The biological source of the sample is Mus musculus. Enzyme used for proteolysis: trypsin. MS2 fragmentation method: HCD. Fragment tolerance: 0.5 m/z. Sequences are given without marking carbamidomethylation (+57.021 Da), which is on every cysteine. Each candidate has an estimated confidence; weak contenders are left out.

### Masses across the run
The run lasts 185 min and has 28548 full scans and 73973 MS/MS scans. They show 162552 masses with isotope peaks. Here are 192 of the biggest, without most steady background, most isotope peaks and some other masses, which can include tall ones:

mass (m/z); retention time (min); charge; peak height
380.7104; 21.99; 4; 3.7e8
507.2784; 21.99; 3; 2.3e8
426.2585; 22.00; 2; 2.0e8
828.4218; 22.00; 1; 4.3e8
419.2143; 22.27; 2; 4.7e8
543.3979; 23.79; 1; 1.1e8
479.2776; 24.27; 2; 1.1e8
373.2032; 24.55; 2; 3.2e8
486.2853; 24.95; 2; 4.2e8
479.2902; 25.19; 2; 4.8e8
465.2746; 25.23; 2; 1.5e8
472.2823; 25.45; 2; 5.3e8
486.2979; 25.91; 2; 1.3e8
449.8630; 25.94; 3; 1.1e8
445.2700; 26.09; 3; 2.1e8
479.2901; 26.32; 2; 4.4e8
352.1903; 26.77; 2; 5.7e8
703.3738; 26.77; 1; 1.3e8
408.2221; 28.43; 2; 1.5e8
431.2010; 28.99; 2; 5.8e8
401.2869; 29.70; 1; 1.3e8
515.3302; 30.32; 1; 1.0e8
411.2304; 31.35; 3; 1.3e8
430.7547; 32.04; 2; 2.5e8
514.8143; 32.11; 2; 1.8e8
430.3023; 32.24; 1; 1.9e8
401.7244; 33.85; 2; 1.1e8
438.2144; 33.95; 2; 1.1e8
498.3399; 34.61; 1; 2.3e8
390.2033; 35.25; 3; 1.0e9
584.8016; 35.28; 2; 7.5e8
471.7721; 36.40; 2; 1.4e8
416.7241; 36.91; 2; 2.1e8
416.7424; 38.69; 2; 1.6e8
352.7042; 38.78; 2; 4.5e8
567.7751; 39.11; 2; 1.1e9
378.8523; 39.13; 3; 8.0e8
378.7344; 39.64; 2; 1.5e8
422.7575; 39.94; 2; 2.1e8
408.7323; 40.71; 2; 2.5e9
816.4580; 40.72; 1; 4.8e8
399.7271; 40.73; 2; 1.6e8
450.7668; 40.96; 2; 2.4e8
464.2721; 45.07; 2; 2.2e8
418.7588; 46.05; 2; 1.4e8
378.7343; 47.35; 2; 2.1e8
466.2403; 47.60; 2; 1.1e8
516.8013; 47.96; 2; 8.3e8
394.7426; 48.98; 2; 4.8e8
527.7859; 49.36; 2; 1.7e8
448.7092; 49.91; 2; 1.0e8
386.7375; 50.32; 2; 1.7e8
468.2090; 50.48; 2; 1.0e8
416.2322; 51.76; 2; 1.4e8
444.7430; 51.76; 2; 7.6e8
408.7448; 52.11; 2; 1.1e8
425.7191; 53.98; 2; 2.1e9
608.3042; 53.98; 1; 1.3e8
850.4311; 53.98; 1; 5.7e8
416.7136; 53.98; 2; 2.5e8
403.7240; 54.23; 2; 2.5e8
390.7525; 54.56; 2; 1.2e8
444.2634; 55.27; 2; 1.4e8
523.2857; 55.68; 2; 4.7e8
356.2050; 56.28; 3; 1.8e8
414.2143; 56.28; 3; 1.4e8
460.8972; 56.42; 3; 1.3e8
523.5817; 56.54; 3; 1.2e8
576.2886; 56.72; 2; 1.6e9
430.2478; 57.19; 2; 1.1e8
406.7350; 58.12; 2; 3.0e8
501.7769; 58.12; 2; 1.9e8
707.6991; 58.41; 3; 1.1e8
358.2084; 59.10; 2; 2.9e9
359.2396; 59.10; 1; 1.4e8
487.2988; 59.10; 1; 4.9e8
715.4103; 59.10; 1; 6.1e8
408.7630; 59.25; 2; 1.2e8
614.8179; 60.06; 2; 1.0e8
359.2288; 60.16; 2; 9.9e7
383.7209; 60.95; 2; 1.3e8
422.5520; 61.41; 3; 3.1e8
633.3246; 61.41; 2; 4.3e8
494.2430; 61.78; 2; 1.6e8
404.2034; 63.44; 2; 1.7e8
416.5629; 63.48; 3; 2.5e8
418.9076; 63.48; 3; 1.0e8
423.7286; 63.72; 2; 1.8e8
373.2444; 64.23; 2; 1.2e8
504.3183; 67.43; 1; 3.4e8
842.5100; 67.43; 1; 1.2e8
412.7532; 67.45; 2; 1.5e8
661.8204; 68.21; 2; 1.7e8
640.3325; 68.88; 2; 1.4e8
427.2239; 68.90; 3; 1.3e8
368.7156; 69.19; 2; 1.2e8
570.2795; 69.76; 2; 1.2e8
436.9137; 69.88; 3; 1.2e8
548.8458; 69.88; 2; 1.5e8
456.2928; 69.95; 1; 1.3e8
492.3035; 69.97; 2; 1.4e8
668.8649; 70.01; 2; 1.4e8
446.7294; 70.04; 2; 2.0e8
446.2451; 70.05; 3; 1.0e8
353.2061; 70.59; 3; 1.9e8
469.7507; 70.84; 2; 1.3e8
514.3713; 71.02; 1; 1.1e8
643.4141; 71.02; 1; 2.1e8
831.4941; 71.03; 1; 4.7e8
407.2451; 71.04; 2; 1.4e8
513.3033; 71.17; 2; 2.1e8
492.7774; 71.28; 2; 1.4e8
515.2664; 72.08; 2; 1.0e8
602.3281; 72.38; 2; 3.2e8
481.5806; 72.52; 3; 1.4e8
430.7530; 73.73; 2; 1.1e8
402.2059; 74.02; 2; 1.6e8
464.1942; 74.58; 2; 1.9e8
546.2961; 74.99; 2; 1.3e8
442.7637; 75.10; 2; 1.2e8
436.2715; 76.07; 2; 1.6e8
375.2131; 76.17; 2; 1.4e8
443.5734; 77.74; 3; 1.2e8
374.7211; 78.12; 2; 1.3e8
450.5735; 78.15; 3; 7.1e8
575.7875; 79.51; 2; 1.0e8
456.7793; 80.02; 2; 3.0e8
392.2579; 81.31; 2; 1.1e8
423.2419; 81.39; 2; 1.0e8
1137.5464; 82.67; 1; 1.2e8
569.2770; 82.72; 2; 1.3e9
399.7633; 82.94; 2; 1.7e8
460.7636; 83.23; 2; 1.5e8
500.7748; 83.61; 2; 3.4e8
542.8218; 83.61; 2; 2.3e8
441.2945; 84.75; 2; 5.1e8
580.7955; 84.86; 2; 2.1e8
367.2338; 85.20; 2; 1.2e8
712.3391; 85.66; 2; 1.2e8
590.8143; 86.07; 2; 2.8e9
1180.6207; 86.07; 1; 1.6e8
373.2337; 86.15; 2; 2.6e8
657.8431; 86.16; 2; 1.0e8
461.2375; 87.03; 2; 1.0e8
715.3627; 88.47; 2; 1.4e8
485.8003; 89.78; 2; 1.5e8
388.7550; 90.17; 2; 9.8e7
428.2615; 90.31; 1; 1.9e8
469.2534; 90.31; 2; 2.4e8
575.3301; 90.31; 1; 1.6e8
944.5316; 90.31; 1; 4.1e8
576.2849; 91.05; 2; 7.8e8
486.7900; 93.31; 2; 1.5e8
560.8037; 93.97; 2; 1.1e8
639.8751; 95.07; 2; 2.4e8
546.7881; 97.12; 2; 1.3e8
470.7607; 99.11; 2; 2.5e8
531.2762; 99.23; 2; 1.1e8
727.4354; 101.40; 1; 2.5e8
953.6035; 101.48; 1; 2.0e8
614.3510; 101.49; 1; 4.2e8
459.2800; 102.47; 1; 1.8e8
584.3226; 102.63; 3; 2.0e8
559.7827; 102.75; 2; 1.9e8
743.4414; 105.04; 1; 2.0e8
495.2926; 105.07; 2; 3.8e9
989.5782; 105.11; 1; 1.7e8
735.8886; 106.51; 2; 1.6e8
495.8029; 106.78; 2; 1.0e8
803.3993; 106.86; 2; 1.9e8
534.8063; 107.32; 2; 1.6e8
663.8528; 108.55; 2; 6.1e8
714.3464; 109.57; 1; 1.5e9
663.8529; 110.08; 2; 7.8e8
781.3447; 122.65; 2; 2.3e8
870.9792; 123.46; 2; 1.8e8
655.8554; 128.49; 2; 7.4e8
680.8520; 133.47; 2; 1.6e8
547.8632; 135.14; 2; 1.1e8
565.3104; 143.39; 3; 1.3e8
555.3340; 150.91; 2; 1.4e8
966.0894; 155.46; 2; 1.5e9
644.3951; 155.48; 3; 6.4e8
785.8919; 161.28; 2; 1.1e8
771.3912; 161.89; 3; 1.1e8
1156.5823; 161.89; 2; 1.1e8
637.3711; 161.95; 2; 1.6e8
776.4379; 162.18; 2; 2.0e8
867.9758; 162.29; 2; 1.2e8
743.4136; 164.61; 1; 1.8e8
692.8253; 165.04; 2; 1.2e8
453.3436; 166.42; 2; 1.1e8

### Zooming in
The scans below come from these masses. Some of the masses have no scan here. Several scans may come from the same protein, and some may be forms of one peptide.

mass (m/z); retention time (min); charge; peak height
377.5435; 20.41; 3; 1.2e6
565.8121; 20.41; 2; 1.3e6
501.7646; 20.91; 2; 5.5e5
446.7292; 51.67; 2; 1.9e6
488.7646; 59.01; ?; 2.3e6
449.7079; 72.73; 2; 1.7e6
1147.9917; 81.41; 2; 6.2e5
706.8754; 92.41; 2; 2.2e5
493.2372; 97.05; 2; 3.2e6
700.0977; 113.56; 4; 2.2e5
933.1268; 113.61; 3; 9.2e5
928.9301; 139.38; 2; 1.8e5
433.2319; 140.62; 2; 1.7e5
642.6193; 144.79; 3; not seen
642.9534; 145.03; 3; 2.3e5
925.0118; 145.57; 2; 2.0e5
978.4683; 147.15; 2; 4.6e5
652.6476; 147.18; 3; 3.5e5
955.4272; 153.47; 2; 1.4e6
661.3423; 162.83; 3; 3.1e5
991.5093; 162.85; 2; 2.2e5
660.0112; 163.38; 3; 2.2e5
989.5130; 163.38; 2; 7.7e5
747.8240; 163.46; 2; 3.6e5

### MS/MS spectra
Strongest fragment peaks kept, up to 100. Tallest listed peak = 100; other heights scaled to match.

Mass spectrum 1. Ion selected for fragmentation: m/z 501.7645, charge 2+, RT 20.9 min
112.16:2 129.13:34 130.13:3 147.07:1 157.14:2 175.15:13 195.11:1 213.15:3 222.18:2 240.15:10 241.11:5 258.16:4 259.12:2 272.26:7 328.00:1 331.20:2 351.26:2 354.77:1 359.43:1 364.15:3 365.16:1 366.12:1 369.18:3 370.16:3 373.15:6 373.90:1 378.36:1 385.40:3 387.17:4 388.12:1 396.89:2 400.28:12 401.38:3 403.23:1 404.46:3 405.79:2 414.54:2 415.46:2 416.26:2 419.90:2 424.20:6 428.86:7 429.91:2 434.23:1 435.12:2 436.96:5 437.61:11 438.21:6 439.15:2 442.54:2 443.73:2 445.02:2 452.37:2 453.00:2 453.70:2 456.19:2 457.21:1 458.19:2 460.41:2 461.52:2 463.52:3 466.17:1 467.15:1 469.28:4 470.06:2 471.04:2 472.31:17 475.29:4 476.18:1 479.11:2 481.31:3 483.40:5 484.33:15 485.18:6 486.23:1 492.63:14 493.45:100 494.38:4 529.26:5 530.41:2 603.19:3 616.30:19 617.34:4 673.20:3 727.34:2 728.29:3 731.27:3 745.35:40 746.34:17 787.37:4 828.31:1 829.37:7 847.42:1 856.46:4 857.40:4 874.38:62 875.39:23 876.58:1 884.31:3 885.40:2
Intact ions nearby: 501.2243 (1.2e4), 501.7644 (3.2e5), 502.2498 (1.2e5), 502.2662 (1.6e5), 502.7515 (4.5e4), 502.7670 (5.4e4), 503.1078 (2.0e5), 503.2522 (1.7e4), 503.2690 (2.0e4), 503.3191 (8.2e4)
Ranked matches:
1) KEESEKPR (99%)
Protein: Chromobox protein homolog 1 (Cbx1, P83917)
Peak annotations: 874.38 y7; 745.35 y6; 875.39 y7+i; 616.30 y5; 746.34 y6+i; 492.63 precursor-H2O^2; 175.15 y1; 400.28 y3; 437.61 y7^2; 240.15 b2-H2O; 272.26 y2; 373.15 y6^2; 529.26 y4; 856.46 y7-H2O; 258.16 b2; 387.17 b3; 617.34 y5+i; 603.19 b5; 370.16 b3-NH3; 731.27 b6; 369.18 b3-H2O; 401.38 y3+i; 728.29 y6-NH3; 456.19 b4-H2O; 530.41 y4+i; 388.12 b3+i

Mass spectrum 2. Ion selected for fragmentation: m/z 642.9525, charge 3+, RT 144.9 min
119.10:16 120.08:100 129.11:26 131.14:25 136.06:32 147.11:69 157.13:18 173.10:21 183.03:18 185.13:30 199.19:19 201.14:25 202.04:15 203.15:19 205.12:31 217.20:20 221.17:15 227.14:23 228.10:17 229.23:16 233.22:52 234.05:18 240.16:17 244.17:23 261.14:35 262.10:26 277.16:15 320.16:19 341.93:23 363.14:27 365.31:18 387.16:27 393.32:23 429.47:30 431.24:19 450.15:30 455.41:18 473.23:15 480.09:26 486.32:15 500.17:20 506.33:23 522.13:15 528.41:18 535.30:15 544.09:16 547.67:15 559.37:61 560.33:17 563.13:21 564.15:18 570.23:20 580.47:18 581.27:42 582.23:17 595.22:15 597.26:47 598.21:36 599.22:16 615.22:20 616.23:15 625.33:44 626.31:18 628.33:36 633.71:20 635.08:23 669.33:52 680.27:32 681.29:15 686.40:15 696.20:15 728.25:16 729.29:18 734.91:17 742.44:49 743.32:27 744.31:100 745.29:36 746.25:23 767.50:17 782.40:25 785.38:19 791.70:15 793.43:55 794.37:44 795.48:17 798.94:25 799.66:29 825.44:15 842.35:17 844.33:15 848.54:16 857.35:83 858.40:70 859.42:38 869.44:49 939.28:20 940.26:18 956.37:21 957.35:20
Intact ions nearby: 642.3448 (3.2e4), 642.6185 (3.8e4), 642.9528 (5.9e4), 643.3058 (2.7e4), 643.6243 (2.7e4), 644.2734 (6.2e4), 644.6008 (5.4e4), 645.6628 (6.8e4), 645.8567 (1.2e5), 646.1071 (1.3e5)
Ranked matches:
1) TCGFDFGGNIIM(ox)FSTDK at M+1 (99%)
Protein: Eukaryotic translation initiation factor 3 subunit I (Eif3i, Q9QZD9)
Peak annotations: 120.08 F immonium; 744.31 y6; 857.35 y7; 147.11 y1; 597.26 y5; 581.27 b5; 745.29 y6+i; 450.15 y4; 363.14 y3; 129.11 y1-H2O; 262.10 y2 or b2; 782.40 b14^2; 956.37 b9; 563.13 b5-H2O; 582.23 b5+i; 842.35 b8; 728.25 b6; 535.30 b10^2

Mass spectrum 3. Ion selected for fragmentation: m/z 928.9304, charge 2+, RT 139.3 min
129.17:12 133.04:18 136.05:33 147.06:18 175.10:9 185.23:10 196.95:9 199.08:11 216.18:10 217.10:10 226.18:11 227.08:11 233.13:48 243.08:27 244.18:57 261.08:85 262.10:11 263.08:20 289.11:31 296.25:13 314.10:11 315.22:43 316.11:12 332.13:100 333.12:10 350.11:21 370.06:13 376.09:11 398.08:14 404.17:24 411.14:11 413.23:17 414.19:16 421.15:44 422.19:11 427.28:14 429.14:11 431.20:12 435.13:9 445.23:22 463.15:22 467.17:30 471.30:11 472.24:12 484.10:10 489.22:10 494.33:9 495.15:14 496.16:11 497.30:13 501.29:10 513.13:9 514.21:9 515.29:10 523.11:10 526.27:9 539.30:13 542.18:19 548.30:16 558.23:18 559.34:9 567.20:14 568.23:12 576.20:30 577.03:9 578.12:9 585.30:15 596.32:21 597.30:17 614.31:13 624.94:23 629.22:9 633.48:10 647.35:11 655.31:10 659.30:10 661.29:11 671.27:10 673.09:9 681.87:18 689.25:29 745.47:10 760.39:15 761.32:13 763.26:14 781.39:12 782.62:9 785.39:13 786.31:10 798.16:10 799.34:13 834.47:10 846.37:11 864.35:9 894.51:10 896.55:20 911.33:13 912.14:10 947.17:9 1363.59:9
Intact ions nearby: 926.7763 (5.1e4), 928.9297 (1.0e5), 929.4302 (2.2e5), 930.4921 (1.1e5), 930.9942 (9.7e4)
Ranked matches:
1) M(ox)DSLLIAGQINTYCQN (99%)
Peak annotations: 332.13 b3-H2O; 261.08 y2; 421.15 y3; 136.05 Y immonium; 576.20 b5; 689.25 b6; 243.08 y2-H2O; 445.23 b4-H2O; 463.15 b4; 350.11 b3; 263.08 b2; 558.23 b5-H2O; 133.04 y1; 548.30 a5; 760.39 b7; 567.20 y4-NH3; 799.34 y6 or b8-H2O; 422.19 y3+i; 661.29 a6; 671.27 b6-H2O; 577.03 b5+i; 559.34 b5-H2O+i; 435.13 a4

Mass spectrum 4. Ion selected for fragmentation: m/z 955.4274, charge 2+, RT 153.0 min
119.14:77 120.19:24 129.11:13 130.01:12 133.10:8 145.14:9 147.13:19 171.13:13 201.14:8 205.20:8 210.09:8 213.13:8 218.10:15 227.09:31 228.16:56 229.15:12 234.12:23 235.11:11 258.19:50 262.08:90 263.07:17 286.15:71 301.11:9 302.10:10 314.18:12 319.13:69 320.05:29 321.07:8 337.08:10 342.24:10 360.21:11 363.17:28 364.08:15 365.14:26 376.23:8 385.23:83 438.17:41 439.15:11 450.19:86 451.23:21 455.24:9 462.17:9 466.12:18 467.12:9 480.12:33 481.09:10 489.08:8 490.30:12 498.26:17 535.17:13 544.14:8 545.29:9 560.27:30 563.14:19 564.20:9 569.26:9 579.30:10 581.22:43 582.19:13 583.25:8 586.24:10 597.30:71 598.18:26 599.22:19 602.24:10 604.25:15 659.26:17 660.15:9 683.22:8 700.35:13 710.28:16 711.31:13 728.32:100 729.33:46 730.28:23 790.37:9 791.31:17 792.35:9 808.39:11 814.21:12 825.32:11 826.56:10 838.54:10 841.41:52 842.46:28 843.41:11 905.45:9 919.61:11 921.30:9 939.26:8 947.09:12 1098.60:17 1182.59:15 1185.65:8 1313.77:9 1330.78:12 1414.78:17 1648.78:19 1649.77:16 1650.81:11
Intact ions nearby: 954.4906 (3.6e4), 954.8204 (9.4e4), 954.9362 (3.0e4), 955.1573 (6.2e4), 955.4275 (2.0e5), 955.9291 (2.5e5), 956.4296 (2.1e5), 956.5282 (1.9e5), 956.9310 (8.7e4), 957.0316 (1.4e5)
Ranked matches:
1) TCGFDFGGNIIMFSTDK (99%)
Protein: Eukaryotic translation initiation factor 3 subunit I (Eif3i, Q9QZD9)
Peak annotations: 728.32 y6; 262.08 b2 or y2; 450.19 y4; 597.30 y5; 319.13 b3; 841.41 y7; 729.33 y6+i; 581.22 b5; 438.17 a4; 842.46 y7+i; 363.17 y3; 598.18 y5+i; 234.12 a2; 451.23 y4+i; 1648.78 y15; 563.14 b5-H2O; 147.13 y1; 466.12 b4; 1649.77 y15+i; 710.28 b6-H2O or y6-H2O; 1182.59 y11; 582.19 b5+i; 700.35 a6; 129.11 y1-H2O; 579.30 y5-H2O; 564.20 b5-H2O+i; 301.11 b3-H2O; 939.26 b9-NH3

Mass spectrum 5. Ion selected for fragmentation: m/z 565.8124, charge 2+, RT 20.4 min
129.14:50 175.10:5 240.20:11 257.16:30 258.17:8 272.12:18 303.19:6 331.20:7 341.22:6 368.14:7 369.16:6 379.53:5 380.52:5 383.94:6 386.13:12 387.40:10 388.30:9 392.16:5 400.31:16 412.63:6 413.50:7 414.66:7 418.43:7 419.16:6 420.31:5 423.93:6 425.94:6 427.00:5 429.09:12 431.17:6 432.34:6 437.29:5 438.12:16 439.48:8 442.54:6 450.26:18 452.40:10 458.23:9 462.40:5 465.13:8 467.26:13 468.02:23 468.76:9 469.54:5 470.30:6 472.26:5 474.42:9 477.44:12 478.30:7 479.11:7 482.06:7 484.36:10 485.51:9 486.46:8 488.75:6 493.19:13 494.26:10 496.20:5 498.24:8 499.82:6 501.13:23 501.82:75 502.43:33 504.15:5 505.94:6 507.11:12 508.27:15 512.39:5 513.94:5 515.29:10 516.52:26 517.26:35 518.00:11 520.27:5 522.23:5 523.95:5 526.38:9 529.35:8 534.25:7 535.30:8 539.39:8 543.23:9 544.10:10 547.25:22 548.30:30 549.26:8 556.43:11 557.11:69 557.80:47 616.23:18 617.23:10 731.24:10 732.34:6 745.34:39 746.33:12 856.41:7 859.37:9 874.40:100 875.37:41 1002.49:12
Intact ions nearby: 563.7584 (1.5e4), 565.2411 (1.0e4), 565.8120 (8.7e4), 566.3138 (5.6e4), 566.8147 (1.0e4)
Against scan 1, this peptide measures about 128.10 Da heavier. Shared peaks include that scan's y1, y2, y3, y4, y5, y6 and y7. Moved by the same mass, divided by the ion's charge: that scan's b2 to 386.13 (b3 here), b3 to 515.29 (b4 here), b5 to 731.24 (b6 here), b6 to 859.37 (b7 here), y7^2 to 501.82 (y8^2 here).
Ranked matches:
1) KKEESEKPR (99%)
Protein: Chromobox protein homolog 1 (Cbx1, P83917)
Peak annotations: 874.40 y7; 501.82 y8^2; 557.11 precursor-H2O^2; 557.80 precursor-NH3^2; 875.37 y7+i; 745.34 y6; 257.16 b2; 616.23 y5; 272.12 y2; 400.31 y3; 746.33 y6+i; 386.13 b3; 1002.49 y8; 240.20 b2-NH3; 515.29 b4; 731.24 b6; 859.37 b7; 529.35 y4; 498.24 b4-NH3; 856.41 y7-H2O; 368.14 b3-H2O; 175.10 y1

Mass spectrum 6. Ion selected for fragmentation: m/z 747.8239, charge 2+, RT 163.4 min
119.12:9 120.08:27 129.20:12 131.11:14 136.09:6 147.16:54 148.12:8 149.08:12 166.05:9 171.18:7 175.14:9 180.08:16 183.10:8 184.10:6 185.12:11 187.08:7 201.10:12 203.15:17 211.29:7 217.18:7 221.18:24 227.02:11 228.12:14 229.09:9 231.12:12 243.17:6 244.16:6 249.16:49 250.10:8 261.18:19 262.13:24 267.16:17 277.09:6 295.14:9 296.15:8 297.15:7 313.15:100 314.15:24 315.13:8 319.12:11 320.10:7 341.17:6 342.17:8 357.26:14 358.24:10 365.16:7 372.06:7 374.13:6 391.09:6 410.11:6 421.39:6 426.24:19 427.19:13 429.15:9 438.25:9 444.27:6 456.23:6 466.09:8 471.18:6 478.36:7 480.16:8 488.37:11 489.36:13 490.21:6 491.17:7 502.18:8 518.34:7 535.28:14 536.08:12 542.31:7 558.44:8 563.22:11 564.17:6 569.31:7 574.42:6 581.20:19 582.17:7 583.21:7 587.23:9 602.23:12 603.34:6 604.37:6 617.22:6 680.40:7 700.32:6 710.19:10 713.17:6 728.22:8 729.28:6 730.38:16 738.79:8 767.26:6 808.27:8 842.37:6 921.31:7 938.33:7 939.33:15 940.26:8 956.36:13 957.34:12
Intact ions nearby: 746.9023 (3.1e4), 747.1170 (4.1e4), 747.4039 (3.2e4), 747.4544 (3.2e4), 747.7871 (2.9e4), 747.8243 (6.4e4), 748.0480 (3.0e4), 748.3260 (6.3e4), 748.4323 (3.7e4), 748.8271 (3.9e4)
Relative to scan 4, this peptide measures about 415.21 Da lighter. Recurring here: scan 4's b3 and b5. Moved by the same mass: scan 4's y6 to 313.15 (y2 here), y7 to 426.24 (y3 here).
Ranked matches:
1) TCGFDFGGNIIM(ox)F (99%)
Protein: Eukaryotic translation initiation factor 3 subunit I (Eif3i, Q9QZD9)
Peak annotations: 313.15 y2; 120.08 F immonium; 262.13 b2; 426.24 y3; 581.20 b5; 939.33 b9-NH3; 956.36 b9; 563.22 b5-H2O; 319.12 b3; 710.19 b6-H2O or y6; 166.05 y1; 295.14 y2-H2O; 438.25 a4; 728.22 b6; 940.26 b9-NH3+i; 582.17 b5+i; 938.33 b9-H2O; 700.32 a6; 842.37 b8; 767.26 b7-H2O

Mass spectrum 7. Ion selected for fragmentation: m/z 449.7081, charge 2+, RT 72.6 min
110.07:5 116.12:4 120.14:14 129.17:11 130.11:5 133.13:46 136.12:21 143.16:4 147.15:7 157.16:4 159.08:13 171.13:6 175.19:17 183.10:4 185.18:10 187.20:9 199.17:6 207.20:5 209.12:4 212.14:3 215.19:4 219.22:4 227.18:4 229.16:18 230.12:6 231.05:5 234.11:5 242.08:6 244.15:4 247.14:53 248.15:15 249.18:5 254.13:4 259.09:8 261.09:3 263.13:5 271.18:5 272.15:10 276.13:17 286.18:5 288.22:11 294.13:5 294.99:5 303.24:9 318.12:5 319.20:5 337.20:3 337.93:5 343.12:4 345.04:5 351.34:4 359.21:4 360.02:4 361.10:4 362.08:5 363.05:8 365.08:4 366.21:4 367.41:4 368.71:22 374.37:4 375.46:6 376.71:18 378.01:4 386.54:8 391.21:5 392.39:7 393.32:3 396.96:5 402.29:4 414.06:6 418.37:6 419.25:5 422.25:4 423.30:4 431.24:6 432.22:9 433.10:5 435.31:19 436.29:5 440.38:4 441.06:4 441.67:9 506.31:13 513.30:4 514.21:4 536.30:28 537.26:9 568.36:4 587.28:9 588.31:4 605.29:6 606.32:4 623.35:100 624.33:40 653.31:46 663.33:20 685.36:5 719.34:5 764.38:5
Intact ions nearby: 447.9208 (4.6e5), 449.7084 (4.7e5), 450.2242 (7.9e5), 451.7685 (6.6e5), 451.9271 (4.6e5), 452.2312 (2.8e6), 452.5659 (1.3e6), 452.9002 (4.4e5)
Ranked matches:
1) DCSTFLR (95%)
Protein: DNA-directed RNA polymerase II subunit RPB2 (Polr2b, Q8CFI7)
Peak annotations: 623.35 y5; 624.33 y5+i; 536.30 y4; 435.31 y3; 276.13 b2; 175.19 y1; 120.14 F immonium; 288.22 y2; 537.26 y4+i; 363.05 b3; 271.18 y2-NH3; 436.29 y3+i; 157.16 y1-H2O

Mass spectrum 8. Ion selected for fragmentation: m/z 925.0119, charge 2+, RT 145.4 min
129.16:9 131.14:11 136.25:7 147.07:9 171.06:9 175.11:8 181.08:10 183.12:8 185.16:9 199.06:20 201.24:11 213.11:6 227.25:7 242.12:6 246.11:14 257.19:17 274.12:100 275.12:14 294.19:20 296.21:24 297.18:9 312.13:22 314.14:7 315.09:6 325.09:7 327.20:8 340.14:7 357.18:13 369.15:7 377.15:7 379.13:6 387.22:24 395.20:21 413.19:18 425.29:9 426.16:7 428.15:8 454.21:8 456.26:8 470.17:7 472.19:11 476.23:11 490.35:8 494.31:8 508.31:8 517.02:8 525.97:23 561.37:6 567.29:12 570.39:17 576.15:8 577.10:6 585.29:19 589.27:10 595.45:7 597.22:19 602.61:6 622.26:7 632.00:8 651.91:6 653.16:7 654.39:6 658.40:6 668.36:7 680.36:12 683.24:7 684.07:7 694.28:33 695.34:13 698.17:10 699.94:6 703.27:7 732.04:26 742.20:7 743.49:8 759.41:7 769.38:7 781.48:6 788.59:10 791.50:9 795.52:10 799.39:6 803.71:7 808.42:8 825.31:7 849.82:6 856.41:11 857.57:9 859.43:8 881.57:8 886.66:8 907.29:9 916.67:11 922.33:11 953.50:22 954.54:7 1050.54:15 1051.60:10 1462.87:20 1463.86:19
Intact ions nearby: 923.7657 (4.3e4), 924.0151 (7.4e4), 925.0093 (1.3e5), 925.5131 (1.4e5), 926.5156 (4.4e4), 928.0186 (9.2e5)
Ranked matches:
1) ICIPTITPPPSLSDPLK (99%)
Peak annotations: 274.12 b2; 732.04 y14^2; 387.22 b3; 525.97 y10^2; 953.50 y9; 1462.87 y14; 1463.86 y14+i; 585.29 b5; 1050.54 y10; 246.11 a2; 357.18 y3; 680.36 b6-H2O; 567.29 b5-H2O; 856.41 y8; 472.19 y4; 1051.60 y10+i; 788.59 y15^2; 129.16 y1-H2O; 147.07 y1; 454.21 y4-H2O; 456.26 a4; 340.14 y3-NH3; 954.54 y9+i; 369.15 b3-H2O; 759.41 y7; 781.48 b7-H2O; 242.12 y2-H2O; 799.39 b7

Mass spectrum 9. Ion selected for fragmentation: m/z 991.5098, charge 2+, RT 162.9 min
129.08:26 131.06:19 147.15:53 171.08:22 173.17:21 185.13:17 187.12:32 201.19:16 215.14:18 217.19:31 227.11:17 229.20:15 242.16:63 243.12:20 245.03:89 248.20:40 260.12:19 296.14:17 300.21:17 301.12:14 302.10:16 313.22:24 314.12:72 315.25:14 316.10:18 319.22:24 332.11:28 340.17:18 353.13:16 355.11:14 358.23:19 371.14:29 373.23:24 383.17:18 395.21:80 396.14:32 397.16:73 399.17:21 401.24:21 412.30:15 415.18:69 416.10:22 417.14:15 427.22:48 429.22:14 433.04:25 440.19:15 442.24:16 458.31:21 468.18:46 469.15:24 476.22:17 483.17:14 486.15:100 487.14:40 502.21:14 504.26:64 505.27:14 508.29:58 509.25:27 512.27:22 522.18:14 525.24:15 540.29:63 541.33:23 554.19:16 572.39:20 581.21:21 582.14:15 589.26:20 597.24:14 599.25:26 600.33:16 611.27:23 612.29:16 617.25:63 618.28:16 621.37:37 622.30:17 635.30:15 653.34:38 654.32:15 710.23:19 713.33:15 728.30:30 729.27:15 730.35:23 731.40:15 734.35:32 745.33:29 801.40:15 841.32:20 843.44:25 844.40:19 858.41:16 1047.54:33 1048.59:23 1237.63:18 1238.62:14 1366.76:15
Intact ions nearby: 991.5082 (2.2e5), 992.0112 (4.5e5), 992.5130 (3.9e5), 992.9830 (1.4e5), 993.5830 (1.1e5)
Ranked matches:
1) DESTALQW(kyn)PSELLIFTK (90%)
Peak annotations: 486.15 b5-H2O; 245.03 b2; 395.21 y3; 314.12 b3-H2O; 415.18 b4-H2O; 504.26 b5; 617.25 b6; 508.29 y4; 147.15 y1; 248.20 y2; 487.14 b5-H2O+i; 621.37 y5; 1047.54 y9; 734.35 y6; 217.19 a2; 728.30 b7-NH3; 745.33 b7; 332.11 b3; 509.25 y4+i; 129.08 y1-H2O; 599.25 b6-H2O; 433.04 b4; 1048.59 y9+i; 416.10 b4-H2O+i; 589.26 a6; 1237.63 y10; 476.22 a5; 622.30 y5+i; 227.11 b2-H2O; 618.28 b6+i; 729.27 b7-NH3+i; 505.27 b5+i; 1238.62 y10+i

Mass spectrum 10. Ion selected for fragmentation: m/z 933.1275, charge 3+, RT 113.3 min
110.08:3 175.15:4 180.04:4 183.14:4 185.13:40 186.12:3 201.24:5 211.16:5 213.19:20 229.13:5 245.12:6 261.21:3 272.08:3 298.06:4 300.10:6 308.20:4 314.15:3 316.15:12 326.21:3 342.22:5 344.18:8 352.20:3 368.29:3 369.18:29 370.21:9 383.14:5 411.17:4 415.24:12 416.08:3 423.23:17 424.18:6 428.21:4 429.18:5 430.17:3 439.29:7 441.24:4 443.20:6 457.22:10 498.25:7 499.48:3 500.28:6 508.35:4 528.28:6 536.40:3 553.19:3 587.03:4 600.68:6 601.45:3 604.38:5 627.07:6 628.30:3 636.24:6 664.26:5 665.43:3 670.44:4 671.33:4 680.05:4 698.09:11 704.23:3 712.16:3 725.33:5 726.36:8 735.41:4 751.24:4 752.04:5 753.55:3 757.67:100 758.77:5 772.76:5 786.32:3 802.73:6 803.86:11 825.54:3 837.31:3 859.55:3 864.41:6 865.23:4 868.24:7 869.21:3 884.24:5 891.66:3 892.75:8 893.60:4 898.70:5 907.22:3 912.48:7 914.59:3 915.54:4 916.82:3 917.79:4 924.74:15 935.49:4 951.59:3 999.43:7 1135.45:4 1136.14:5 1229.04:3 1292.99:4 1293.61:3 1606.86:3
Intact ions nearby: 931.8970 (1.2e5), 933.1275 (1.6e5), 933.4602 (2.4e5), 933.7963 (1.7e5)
Ranked matches:
1) IVEDAPPIDLQAEAQHASGEVEEPPR (99%)
Protein: DNA-directed RNA polymerase II subunit RPB2 (Polr2b, Q8CFI7)
Peak annotations: 757.67 y21^3; 185.13 a2; 369.18 y3; 213.19 b2; 924.74 y17^2; 803.86 y15^2; 457.22 b4; 370.21 y3+i; 726.36 y6; 999.43 y9; 498.25 y4; 912.48 y8; 528.28 b5; 864.41 b16^2; 342.22 b3; 175.15 y1; 428.21 y7^2; 272.08 y2; 352.20 y3-NH3; 110.08 H immonium; 1606.86 y15

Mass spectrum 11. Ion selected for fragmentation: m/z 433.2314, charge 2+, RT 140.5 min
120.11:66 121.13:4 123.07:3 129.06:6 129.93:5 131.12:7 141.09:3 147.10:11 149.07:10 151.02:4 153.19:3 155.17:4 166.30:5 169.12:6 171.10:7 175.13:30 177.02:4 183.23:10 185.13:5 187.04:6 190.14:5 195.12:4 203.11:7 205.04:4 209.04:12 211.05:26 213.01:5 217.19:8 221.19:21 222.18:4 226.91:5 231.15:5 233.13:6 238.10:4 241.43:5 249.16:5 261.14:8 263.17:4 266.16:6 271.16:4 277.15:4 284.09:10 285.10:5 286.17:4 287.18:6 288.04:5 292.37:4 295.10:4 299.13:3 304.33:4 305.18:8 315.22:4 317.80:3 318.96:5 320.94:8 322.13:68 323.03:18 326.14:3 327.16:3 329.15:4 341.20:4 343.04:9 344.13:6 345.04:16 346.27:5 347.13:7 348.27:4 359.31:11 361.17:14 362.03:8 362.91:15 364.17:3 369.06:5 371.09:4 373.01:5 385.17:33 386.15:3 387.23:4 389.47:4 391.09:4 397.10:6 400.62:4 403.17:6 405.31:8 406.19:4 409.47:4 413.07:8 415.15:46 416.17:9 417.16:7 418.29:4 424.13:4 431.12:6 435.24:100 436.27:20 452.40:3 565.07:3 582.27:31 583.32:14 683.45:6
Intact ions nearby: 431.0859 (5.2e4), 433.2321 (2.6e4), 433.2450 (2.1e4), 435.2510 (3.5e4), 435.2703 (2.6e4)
Ranked matches:
1) (pyro)-QATFLFR (65%)
Peak annotations: 435.24 y3; 322.13 y2; 120.11 F immonium; 582.27 y4; 175.13 y1; 436.27 y3+i; 583.32 y4+i; 284.09 b3; 413.07 b4-H2O; 305.18 y2-NH3; 683.45 y5; 431.12 b4; 266.16 b3-H2O

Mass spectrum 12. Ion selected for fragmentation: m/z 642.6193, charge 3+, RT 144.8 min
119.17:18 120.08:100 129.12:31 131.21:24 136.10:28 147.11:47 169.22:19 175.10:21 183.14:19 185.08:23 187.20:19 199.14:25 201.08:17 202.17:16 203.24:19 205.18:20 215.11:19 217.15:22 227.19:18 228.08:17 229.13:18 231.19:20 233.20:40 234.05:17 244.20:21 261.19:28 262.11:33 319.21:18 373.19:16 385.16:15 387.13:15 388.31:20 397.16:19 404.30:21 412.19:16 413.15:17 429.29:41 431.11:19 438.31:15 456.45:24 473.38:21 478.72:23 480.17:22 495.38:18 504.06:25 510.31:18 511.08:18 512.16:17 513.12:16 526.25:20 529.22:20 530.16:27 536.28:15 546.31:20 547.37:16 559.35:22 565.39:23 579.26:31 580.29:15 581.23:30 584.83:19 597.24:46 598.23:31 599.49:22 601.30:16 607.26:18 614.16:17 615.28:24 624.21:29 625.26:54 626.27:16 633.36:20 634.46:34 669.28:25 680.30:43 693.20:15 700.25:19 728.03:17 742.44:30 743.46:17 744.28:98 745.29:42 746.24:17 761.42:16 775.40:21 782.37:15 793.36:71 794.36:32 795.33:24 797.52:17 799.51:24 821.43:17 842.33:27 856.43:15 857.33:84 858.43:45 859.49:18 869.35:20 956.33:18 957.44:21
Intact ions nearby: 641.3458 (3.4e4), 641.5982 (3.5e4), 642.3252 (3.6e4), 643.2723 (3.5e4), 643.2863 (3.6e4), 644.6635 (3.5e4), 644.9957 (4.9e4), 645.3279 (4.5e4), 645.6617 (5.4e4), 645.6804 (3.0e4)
Relative to scan 4, this peptide measures about 16.00 Da heavier. The peaks in common include that scan's b5, y1 and y5. Moved by the same mass: that scan's y6 to 744.28, y7 to 857.33.
Ranked matches:
1) TCGFDFGGNIIM(ox)FSTDK (99%)
Protein: Eukaryotic translation initiation factor 3 subunit I (Eif3i, Q9QZD9)
Peak annotations: 120.08 F immonium; 744.28 y6; 857.33 y7; 147.11 y1; 597.24 y5; 858.43 y7+i; 745.29 y6+i; 429.29 y7^2; 262.11 y2 or b2; 129.12 y1-H2O; 581.23 b5; 842.33 b8; 478.72 b9^2; 956.33 b9; 782.37 b14^2

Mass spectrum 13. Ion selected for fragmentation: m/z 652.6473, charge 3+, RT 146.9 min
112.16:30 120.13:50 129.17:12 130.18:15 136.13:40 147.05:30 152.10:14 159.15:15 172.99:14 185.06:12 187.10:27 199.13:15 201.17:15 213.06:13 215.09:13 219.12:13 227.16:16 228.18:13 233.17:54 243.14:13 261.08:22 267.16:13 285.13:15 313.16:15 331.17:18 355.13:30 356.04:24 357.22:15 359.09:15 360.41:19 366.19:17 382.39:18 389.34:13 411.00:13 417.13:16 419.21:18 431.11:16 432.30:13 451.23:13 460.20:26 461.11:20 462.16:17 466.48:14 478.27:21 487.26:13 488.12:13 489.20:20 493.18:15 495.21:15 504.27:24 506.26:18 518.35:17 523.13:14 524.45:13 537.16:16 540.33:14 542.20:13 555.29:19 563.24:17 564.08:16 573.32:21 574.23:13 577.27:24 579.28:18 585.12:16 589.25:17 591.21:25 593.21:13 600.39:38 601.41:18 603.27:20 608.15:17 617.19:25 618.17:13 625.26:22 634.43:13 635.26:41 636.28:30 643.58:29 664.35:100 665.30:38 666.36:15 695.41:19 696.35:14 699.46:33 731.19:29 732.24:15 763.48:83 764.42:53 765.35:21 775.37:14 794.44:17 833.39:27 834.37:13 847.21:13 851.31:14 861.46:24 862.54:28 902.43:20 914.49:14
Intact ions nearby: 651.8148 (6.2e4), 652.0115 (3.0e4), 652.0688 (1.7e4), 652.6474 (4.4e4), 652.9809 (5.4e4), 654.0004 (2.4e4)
Ranked matches:
1) DGGTFISDADDVVSAM(ox)IVK (99%)
Peak annotations: 664.35 y6; 763.48 y7; 120.13 F immonium; 665.30 y6+i; 147.05 y1; 862.54 y8; 460.20 b5-H2O; 591.21 b6; 577.27 y5; 489.20 y9^2 or y4-NH3; 331.17 b4; 506.26 y4; 172.99 b2

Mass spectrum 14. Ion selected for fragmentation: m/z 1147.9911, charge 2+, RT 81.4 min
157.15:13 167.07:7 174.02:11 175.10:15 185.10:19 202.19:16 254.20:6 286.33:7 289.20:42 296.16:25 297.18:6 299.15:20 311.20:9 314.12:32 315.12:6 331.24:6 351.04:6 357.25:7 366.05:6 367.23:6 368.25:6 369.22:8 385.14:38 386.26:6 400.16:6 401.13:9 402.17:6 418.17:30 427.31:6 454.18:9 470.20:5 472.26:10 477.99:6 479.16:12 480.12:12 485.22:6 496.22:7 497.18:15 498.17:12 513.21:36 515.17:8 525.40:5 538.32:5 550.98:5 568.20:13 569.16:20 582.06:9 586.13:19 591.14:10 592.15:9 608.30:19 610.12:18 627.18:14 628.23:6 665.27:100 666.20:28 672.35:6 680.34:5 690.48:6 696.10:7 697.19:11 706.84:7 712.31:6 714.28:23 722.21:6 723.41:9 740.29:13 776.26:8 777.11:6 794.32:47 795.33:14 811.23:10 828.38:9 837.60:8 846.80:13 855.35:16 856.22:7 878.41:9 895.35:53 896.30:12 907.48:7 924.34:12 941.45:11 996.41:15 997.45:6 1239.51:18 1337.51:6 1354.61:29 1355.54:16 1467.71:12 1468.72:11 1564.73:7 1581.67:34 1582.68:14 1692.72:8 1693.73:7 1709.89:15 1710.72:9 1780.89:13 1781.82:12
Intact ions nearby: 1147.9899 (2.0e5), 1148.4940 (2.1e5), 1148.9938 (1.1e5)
Ranked matches:
1) NSPSEAQNLDENTTEGW(kyn)ENR (90%)
Peak annotations: 665.27 y5; 895.35 y7; 794.32 y6; 289.20 y2; 1581.67 y13; 418.17 y3; 1354.61 y11; 666.20 y5+i; 714.28 b7; 569.16 b6-NH3; 299.15 b3; 586.13 b6; 185.10 b2-NH3; 608.30 y4; 1239.51 y10; 1355.54 y11+i; 855.35 y14^2; 202.19 b2; 497.18 b5-H2O; 175.10 y1; 996.41 y8; 795.33 y6+i; 1582.68 y13+i; 1780.89 y15; 157.15 y1-H2O; 568.20 b6-H2O; 896.30 y7+i; 1781.82 y15+i; 924.34 b9-NH3; 1467.71 y12; 941.45 b9; 697.19 b7-NH3; 174.02 a2; 1468.72 y12+i; 811.23 b8-NH3; 591.14 y4-NH3; 401.13 y3-NH3; 878.41 y7-NH3; 828.38 b8; 1692.72 y14-NH3; 369.22 b4-NH3; 515.17 b5; 776.26 y6-H2O; 1693.73 y14-NH3+i; 1564.73 y13-NH3; 400.16 y3-H2O; 997.45 y8+i; 1337.51 y11-NH3

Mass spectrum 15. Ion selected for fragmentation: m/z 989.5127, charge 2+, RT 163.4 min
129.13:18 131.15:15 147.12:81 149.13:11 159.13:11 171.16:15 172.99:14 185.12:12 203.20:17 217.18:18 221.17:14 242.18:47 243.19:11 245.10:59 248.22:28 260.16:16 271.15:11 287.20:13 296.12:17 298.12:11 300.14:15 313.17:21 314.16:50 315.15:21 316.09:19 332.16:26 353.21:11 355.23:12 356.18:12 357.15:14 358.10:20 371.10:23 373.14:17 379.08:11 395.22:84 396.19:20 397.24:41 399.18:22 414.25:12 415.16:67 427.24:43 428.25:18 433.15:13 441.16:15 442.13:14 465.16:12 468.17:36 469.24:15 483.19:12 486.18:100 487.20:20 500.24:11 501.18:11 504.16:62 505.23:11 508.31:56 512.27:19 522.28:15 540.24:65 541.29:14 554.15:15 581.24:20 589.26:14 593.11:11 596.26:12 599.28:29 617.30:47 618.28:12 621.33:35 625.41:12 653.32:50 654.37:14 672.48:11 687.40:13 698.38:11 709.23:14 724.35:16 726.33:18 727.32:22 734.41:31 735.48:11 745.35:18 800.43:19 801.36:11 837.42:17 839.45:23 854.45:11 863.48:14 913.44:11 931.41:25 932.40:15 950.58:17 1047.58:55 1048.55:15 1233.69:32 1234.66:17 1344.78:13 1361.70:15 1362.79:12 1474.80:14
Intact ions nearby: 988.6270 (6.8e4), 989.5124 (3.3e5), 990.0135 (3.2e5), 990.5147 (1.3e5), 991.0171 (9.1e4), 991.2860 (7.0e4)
Relative to scan 9, the neutral mass is about 3.99 Da lighter. The peaks in common include that scan's b7, y1, y2, y3, y4, y5, y6 and y9. Shifted by that mass: scan 9's y10 to 1233.69.
Ranked matches:
1) DESTALQWPSELLIFTK (99%)
Peak annotations: 486.18 b5-H2O; 395.22 y3; 147.12 y1; 415.16 b4-H2O; 504.16 b5; 245.10 b2; 508.31 y4; 1047.58 y9; 314.16 b3-H2O; 617.30 b6; 621.33 y5; 1233.69 y10; 734.41 y6; 599.28 b6-H2O; 248.22 y2; 332.16 b3; 931.41 b8; 727.32 b7-H2O; 396.19 y3+i; 487.20 b5-H2O+i; 745.35 b7; 217.18 a2; 129.13 y1-H2O; 1234.66 y10+i; 950.58 y8; 1048.55 y9+i; 1361.70 y11; 932.40 b8+i; 589.26 a6; 863.48 y7; 1474.80 y12; 433.15 b4; 1362.79 y11+i; 618.28 b6+i; 913.44 b8-H2O; 735.48 y6+i; 505.23 b5+i; 159.13 W immonium

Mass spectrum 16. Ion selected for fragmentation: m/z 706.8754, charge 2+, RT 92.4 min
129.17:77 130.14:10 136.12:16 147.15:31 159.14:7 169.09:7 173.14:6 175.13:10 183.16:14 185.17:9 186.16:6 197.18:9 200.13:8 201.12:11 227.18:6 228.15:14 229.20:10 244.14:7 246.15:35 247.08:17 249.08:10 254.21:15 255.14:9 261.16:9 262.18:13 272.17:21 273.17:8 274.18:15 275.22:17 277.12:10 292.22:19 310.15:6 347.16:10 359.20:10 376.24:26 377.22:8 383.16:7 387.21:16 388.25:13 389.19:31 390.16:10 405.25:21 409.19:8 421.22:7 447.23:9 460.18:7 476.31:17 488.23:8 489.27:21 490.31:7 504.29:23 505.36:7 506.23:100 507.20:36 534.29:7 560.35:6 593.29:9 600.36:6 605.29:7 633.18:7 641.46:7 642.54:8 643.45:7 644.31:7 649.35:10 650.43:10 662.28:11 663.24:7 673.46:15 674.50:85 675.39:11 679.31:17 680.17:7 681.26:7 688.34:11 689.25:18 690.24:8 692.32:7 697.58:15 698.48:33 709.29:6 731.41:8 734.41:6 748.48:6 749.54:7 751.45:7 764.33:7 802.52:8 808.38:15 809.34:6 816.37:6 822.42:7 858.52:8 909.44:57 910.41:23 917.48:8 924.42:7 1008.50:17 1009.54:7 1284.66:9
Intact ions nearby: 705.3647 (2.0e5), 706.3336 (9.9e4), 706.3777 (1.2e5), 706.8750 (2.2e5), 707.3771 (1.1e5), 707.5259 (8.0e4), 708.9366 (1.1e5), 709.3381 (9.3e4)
Ranked matches:
1) KYLVTEW(kyn)LNDK (90%)
Peak annotations: 129.17 y1-H2O; 909.44 y7; 147.15 y1; 376.24 y3; 910.41 y7+i; 504.29 b4; 405.25 b3; 489.27 y4; 292.22 b2; 275.22 b2-NH3; 476.31 a4; 679.31 y5; 1008.50 y8; 136.12 Y immonium; 387.21 b3-H2O; 274.18 b2-H2O; 808.38 y6; 262.18 y2; 662.28 y5-NH3; 359.20 y3-NH3; 1284.66 y10; 605.29 b5; 505.36 b4+i; 680.17 y5+i; 244.14 y2-H2O; 490.31 y4+i; 924.42 b7; 809.34 y6+i; 734.41 b6

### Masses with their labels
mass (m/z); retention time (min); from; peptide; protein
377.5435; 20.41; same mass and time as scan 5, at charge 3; KKEESEKPR; Cbx1
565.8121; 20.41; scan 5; KKEESEKPR; Cbx1
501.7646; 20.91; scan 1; KEESEKPR; Cbx1
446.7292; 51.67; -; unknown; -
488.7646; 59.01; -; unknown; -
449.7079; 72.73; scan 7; DCSTFLR; Polr2b
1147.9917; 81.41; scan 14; NSPSEAQNLDENTTEGW(kyn)ENR; -
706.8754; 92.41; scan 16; KYLVTEW(kyn)LNDK; -
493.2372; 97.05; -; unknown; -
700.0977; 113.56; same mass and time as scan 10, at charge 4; IVEDAPPIDLQAEAQHASGEVEEPPR; Polr2b
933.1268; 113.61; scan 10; IVEDAPPIDLQAEAQHASGEVEEPPR; Polr2b
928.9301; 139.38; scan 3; M(ox)DSLLIAGQINTYCQN; -
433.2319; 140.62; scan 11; (pyro)-QATFLFR (uncertain); -
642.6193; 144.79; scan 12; TCGFDFGGNIIM(ox)FSTDK; Eif3i
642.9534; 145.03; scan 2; TCGFDFGGNIIM(ox)FSTDK at M+1; Eif3i
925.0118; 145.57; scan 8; ICIPTITPPPSLSDPLK; -
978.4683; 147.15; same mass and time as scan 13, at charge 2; DGGTFISDADDVVSAM(ox)IVK; -
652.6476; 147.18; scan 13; DGGTFISDADDVVSAM(ox)IVK; -
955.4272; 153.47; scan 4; TCGFDFGGNIIMFSTDK; Eif3i
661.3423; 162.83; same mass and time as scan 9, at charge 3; DESTALQW(kyn)PSELLIFTK; -
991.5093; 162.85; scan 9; DESTALQW(kyn)PSELLIFTK; -
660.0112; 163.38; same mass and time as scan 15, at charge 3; DESTALQWPSELLIFTK; -
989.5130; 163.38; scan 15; DESTALQWPSELLIFTK; -
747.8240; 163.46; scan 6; TCGFDFGGNIIM(ox)F; Eif3i

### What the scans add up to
- Scans 1 and 5: 2 peptides of Chromobox protein homolog 1 (Cbx1, P83917). These scans cover residues 103-111 of its 185 residues.
- Scans 2, 4, 6 and 12: 2 peptides of Eukaryotic translation initiation factor 3 subunit I (Eif3i, Q9QZD9). These scans cover residues 98-114 of its 325 residues.
- Scans 7 and 10: 2 peptides of DNA-directed RNA polymerase II subunit RPB2 (Polr2b, Q8CFI7). These scans cover residues 58-83 and 891-897 of its 1174 residues.